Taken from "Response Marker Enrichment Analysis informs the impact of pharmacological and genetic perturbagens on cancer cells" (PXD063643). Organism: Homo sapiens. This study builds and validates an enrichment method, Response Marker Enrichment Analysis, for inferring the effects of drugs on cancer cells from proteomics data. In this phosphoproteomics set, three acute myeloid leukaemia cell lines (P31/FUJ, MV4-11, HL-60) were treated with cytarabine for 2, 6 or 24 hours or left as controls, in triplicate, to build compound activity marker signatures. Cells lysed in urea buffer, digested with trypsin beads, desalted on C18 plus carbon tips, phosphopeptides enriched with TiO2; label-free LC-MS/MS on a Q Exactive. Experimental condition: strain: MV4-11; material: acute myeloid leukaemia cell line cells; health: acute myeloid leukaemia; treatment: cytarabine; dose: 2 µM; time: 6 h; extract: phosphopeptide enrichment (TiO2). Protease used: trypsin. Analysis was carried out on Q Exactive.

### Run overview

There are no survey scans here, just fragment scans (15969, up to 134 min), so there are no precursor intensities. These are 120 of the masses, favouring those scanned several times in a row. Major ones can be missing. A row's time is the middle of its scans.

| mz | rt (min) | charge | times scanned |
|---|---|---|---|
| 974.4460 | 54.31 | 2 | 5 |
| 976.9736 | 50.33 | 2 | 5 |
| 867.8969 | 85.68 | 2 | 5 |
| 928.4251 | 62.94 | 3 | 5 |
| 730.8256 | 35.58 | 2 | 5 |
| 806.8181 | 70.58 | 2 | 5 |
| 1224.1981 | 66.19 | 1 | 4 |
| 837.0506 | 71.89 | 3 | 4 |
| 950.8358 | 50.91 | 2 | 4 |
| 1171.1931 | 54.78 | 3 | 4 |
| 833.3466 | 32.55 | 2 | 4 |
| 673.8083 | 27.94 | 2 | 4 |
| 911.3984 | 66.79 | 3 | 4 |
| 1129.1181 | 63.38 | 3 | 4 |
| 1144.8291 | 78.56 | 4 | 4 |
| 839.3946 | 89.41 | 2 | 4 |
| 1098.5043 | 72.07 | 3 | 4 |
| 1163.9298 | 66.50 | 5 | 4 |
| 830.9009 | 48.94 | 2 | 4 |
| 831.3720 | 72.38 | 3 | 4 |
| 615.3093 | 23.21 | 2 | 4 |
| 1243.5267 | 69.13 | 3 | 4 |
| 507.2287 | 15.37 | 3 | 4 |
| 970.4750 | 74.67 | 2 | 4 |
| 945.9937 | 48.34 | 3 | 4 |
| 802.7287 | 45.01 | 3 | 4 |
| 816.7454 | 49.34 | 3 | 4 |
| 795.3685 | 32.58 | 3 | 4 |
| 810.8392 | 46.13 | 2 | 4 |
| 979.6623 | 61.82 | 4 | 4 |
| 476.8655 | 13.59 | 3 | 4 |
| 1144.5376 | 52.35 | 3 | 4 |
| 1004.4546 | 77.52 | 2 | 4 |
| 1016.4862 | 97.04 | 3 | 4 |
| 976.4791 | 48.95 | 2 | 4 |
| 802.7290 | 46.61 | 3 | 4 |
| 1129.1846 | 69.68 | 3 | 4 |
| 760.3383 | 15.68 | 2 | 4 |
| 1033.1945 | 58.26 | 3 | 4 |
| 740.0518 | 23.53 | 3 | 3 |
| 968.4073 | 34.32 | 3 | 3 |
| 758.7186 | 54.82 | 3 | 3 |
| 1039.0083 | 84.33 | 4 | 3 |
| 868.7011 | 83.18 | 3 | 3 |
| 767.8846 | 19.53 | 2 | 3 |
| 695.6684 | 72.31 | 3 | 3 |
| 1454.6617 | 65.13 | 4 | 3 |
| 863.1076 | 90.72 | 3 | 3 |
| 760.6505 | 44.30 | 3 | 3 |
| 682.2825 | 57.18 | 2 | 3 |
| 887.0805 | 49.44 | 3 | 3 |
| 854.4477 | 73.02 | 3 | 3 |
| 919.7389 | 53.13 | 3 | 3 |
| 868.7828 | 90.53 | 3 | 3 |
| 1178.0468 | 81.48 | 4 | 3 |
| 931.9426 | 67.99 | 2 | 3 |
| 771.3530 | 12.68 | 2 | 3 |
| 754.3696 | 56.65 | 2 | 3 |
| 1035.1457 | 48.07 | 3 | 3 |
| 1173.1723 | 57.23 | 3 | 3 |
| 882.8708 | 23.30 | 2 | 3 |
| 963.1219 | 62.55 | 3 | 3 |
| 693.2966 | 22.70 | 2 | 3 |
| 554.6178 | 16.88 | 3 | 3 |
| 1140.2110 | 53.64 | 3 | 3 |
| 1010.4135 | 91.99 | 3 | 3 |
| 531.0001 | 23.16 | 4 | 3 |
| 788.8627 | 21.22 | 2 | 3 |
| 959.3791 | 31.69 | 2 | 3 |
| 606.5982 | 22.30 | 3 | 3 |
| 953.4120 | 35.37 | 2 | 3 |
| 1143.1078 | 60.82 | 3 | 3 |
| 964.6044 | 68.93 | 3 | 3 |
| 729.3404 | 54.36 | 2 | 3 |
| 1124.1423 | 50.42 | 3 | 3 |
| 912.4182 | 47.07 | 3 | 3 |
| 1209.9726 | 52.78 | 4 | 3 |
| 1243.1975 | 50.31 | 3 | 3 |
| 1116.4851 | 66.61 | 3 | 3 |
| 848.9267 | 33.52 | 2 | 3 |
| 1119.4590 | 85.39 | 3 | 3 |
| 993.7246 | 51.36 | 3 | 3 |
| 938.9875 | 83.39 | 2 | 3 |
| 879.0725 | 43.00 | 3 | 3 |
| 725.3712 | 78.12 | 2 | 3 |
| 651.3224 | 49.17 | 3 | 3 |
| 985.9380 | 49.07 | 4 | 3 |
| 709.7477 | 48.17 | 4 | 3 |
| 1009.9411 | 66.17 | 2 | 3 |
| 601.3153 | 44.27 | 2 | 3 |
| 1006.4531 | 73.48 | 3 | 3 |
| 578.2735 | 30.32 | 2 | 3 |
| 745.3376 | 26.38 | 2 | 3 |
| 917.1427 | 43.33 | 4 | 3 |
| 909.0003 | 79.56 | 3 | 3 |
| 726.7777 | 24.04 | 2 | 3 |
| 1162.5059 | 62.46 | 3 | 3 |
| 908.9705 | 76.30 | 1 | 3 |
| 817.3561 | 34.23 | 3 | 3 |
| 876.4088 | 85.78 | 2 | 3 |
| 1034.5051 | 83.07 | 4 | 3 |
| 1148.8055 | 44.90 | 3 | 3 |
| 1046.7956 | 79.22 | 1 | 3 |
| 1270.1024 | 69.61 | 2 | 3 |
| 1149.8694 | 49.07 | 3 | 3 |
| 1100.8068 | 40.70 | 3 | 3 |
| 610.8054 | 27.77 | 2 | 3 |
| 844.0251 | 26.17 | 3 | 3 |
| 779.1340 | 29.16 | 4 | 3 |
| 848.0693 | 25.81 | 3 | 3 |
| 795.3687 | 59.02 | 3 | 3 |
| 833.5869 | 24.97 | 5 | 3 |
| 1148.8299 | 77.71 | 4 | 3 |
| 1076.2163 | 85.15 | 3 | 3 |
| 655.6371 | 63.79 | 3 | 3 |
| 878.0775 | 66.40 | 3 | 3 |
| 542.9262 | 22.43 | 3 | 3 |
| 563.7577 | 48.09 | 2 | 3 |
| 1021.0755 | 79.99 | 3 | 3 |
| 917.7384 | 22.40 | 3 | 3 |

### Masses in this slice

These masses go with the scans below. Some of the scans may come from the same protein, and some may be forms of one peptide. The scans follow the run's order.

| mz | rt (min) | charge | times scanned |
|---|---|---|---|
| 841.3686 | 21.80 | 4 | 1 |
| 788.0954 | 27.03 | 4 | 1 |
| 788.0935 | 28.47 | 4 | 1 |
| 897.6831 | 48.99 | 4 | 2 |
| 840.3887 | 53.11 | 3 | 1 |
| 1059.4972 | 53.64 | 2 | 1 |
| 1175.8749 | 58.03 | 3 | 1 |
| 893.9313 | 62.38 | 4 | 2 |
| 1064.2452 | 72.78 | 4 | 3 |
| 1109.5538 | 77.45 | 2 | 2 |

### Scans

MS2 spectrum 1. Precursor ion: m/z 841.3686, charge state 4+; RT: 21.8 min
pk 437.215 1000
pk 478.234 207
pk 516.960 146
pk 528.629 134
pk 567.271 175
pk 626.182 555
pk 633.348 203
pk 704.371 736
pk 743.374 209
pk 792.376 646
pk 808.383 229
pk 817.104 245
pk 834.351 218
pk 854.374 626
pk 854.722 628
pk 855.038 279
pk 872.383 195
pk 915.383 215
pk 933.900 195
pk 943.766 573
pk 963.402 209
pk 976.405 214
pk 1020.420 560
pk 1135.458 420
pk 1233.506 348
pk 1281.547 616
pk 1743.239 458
Ion assignments: 437.215: b4 | 704.371: b7 | 1281.547: y23++ | 1020.420: y10-H3PO4 | 1135.458: y11-H3PO4 | 808.383: b15++ | 834.351: y8-H3PO4 | 963.402: y9-H3PO4 | 478.234: y4 | 633.348: b6
Proposed sequence: VAHEPVAPPEDKESESEAKVDGETAS(ph)DSESR - possible, 45% or VAHEPVAPPEDKESESEAKVDGET(ph)ASDSESR - possible, 40%
Localization is not certain.
Source protein: Phosphatidate cytidylyltransferase 2 (CDS2, O95674)

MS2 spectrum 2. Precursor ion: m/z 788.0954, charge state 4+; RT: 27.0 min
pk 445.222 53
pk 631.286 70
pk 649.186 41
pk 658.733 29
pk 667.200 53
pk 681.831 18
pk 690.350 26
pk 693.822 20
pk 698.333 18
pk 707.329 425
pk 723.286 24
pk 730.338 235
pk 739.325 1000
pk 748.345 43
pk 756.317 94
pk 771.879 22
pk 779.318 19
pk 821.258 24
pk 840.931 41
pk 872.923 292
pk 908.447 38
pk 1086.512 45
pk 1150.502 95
Ion assignments: 872.923: y17++ | 1150.502: y11 | 667.200: b6 | 649.186: b6-H2O | 908.447: y18++ | 658.733: b14-H2O++ | 723.286: b8-H3PO4 | 821.258: b8 | 771.879: y15-H2O++ | 681.831: y13++
Proposed sequence: SHMSGS(ph)PGPGGSNTAPSTPVIGGSDKPGM(ox)EEK - unlikely, 25% or S(ph)HMSGSPGPGGSNTAPSTPVIGGSDKPGM(ox)EEK - unlikely, 15% or SHMS(ph)GSPGPGGSNTAPSTPVIGGSDKPGM(ox)EEK - unlikely, 15%
Localization is not certain.
Source protein: Extended synaptotagmin-2 (ESYT2, A0FGR8), if the peptide is right

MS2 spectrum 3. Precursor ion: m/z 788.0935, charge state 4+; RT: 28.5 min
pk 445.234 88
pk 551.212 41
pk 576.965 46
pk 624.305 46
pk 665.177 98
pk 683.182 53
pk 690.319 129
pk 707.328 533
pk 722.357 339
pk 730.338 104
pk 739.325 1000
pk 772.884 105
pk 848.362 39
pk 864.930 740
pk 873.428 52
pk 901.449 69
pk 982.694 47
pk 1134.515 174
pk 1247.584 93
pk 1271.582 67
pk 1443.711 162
Ion assignments: 864.930: y17++ | 722.357: y14++ | 1134.515: y11 | 1443.711: y14 | 690.319: y6 | 772.884: y15++ | 665.177: b6-H2O | 1247.584: y12 | 683.182: b6 | 624.305: y12++ | 576.965: y17+++
Proposed sequence: SHM(ox)SGS(ph)PGPGGSNTAPSTPVIGGSDKPGMEEK - unlikely, 25% or S(ph)HM(ox)SGSPGPGGSNTAPSTPVIGGSDKPGMEEK - unlikely, 15% or SHM(ox)S(ph)GSPGPGGSNTAPSTPVIGGSDKPGMEEK - unlikely, 15%
Localization is not certain.
Source protein: Extended synaptotagmin-2 (ESYT2, A0FGR8), if the peptide is right

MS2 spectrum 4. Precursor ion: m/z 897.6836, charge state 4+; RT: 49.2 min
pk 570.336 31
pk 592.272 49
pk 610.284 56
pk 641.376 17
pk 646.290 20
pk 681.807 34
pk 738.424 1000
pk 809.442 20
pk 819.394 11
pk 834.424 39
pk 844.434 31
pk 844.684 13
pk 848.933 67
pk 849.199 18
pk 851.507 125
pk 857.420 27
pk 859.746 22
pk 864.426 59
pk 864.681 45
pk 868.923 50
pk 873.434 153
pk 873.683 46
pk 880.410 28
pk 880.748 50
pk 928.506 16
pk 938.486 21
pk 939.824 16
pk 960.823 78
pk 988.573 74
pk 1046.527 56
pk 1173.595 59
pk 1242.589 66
Ion assignments: 738.424: y8 | 851.507: y9 | 960.823: y27+++ | 988.573: y10 | 848.933: y17++ | 1046.527: b19-H3PO4++ | 610.284: b6-H3PO4 | 570.336: y6 | 641.376: y7 | 928.506: y19-H3PO4++
Proposed sequence: SS(ph)PQLDPLRKSPTM(ox)EQAVQTAS(ph)AHLPAPAAVGR - unlikely, 30% or S(ph)SPQLDPLRKSPTM(ox)EQAVQTAS(ph)AHLPAPAAVGR - unlikely, 15% or SS(ph)PQLDPLRKSPTM(ox)EQAVQT(ph)ASAHLPAPAAVGR - unlikely, 15% or SSPQLDPLRKS(ph)PTM(ox)EQAVQTAS(ph)AHLPAPAAVGR - unlikely, 10%
Localization is not certain.
Source protein: Protein LSM14 homolog A (LSM14A, Q8ND56), if the peptide is right

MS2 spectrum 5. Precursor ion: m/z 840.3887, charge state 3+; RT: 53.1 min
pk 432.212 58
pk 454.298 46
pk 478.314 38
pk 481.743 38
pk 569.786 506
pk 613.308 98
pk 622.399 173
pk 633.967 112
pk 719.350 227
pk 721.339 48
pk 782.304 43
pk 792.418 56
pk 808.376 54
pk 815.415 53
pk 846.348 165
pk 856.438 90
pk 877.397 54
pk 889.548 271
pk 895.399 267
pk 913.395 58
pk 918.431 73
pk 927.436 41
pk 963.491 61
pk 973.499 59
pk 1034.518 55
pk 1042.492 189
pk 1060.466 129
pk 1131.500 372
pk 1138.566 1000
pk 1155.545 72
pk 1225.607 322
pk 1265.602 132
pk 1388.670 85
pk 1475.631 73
Ion assignments: 1138.566: y12 | 569.786: y12++ | 1131.500: b10 | 1225.607: y13 | 895.399: b8-H2O | 719.350: b14-H3PO4++ | 1060.466: b9 | 613.308: y13++ | 856.438: y8 | 1388.670: y14 | 913.395: b8 | 1034.518: y21++ | 815.415: b8-H3PO4 | 782.304: b7-H2O | 481.743: b9-H3PO4++
Proposed sequence: RQS(ph)FGGSLFAYSPGGAHGMLSSPK - likely, 75% or RQSFGGS(ph)LFAYSPGGAHGMLSSPK - unlikely, 10%
Localization is not certain.
Source protein: AT-rich interactive domain-containing protein 3A (ARID3A, Q99856)

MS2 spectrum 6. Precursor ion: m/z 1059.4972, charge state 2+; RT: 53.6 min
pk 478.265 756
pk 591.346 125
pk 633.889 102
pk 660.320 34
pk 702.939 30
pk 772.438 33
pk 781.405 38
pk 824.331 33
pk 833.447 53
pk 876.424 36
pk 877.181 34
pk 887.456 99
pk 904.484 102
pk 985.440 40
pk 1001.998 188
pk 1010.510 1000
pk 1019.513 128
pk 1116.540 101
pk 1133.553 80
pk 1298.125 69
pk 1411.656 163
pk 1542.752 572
Ion assignments: 1010.510: prec-H3PO4++ | 478.265: y4 | 1542.752: b15-H3PO4 | 1411.656: y13 | 1019.513: y10 | 591.346: y5 | 904.484: y9 | 1116.540: b10-H3PO4 | 887.456: b8-H3PO4 | 1133.553: y11 | 833.447: y8 | 985.440: b8 | 772.438: b7-H3PO4
Proposed sequence: KLS(ph)LGQYDNDAGGQLPFSK - probable, 90%
Source protein: Tensin-3 (TNS3, Q68CZ2)

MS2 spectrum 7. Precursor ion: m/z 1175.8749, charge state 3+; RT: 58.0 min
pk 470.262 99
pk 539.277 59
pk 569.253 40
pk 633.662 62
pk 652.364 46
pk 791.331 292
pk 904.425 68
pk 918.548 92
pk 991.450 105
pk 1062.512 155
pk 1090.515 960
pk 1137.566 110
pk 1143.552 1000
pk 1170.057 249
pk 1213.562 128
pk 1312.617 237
Ion assignments: 1090.515: b9 | 791.331: b6 | 1312.617: y12-H3PO4 | 1213.562: y11-H3PO4 | 991.450: b8 | 470.262: y4 | 904.425: b7 | 539.277: y5-H3PO4 | 652.364: y6-H3PO4
Proposed sequence: REDFQDISVPVQEDELSKVEESSEIS(ph)PEPK - likely, 80%
Source protein: Ubiquitin carboxyl-terminal hydrolase 1 (USP1, O94782), if the peptide is right

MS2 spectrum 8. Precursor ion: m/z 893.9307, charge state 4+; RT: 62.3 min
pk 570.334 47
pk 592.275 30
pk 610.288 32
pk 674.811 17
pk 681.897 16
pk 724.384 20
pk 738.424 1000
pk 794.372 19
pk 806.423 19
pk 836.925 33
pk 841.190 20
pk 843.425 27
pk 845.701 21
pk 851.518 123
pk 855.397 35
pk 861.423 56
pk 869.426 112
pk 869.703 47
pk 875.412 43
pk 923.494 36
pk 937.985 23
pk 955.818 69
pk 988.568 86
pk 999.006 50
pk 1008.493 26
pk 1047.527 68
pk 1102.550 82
Ion assignments: 738.424: y8 | 851.518: y9 | 988.568: y10 | 570.334: y6 | 610.288: b6-H3PO4
Proposed sequence: SS(ph)PQLDPLRKS(ph)PTMEQAVQTASAHLPAPAAVGR at M+1 - unlikely, 20% or S(ph)SPQLDPLRKS(ph)PTMEQAVQTASAHLPAPAAVGR at M+1 - unlikely, 10% or SS(ph)PQLDPLRKSPTMEQAVQTAS(ph)AHLPAPAAVGR at M+1 - unlikely, 5%
Localization is not certain.
Source protein: Protein LSM14 homolog A (LSM14A, Q8ND56), if the peptide is right

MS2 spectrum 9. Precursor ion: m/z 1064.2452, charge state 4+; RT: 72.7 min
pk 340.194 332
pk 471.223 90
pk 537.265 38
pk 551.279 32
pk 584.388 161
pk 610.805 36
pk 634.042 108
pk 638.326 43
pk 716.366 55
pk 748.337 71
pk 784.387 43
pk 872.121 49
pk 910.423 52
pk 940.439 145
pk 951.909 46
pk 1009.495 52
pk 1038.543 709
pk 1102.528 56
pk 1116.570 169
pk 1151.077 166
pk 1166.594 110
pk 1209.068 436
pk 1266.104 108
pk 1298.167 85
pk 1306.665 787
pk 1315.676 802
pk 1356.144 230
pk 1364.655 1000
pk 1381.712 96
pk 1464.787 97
Ion assignments: 1364.655: y25++ | 1315.676: y25-H3PO4++ | 1038.543: y19++ | 1209.068: y22++ | 1356.144: y25-NH3++ | 1116.570: y21-H3PO4++ | 584.388: y5 | 1166.594: y11 | 471.223: internal PIEM
Proposed sequence: SSS(ph)PTSSLTQPIEMPTLSSS(ph)PTEERPTVGPGQQDNPLLK - unlikely, 25% or SSSPTSS(ph)LTQPIEMPTLSSS(ph)PTEERPTVGPGQQDNPLLK - unlikely, 5% or SSSPTS(ph)SLTQPIEMPTLSSS(ph)PTEERPTVGPGQQDNPLLK - unlikely, 5% or SS(ph)SPTSSLTQPIEMPTLSSS(ph)PTEERPTVGPGQQDNPLLK - unlikely, 5%
Localization is not certain.
Source protein: Lysine-specific demethylase 3B (KDM3B, Q7LBC6), if the peptide is right

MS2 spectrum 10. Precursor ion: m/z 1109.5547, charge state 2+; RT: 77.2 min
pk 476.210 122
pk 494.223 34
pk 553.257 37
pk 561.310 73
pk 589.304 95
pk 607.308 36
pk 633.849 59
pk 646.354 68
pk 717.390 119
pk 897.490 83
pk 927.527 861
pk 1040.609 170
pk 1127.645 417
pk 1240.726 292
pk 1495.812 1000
Ion assignments: 1495.812: y14-H3PO4 | 927.527: y8 | 1127.645: y10 | 1240.726: y11 | 1040.609: y9 | 717.390: y6 | 646.354: y5 | 607.308: b6-H2O | 494.223: b5-H2O
Proposed sequence: EPTPSIAS(ph)DISLPIATQELR - probable, 85%
Source protein: Extended synaptotagmin-2 (ESYT2, A0FGR8)

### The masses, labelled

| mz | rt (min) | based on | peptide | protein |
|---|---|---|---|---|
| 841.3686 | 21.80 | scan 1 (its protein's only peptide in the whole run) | VAHEPVAPPEDKESESEAKVDGETAS(ph)DSESR (site uncertain) | CDS2 (rests on one peptide) |
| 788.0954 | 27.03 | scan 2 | SHMSGS(ph)PGPGGSNTAPSTPVIGGSDKPGM(ox)EEK (only a guess) | ESYT2, if the peptide is right |
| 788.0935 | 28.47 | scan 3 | SHM(ox)SGS(ph)PGPGGSNTAPSTPVIGGSDKPGMEEK (only a guess) | ESYT2, if the peptide is right |
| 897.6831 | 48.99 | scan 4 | SS(ph)PQLDPLRKSPTM(ox)EQAVQTAS(ph)AHLPAPAAVGR (only a guess) | LSM14A, if the peptide is right |
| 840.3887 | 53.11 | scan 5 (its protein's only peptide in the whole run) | RQS(ph)FGGSLFAYSPGGAHGMLSSPK (site uncertain) | ARID3A (rests on one peptide) |
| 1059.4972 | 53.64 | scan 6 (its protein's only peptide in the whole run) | KLS(ph)LGQYDNDAGGQLPFSK | TNS3 (rests on one peptide) |
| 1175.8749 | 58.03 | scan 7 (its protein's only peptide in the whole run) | REDFQDISVPVQEDELSKVEESSEIS(ph)PEPK (uncertain) | USP1, if the peptide is right (rests on one peptide) |
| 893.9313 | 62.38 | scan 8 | SS(ph)PQLDPLRKS(ph)PTMEQAVQTASAHLPAPAAVGR at M+1 (only a guess) | LSM14A, if the peptide is right |
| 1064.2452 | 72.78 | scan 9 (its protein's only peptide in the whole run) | SSS(ph)PTSSLTQPIEMPTLSSS(ph)PTEERPTVGPGQQDNPLLK (only a guess) | KDM3B, if the peptide is right (rests on one peptide) |
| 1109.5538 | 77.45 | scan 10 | EPTPSIAS(ph)DISLPIATQELR | ESYT2 |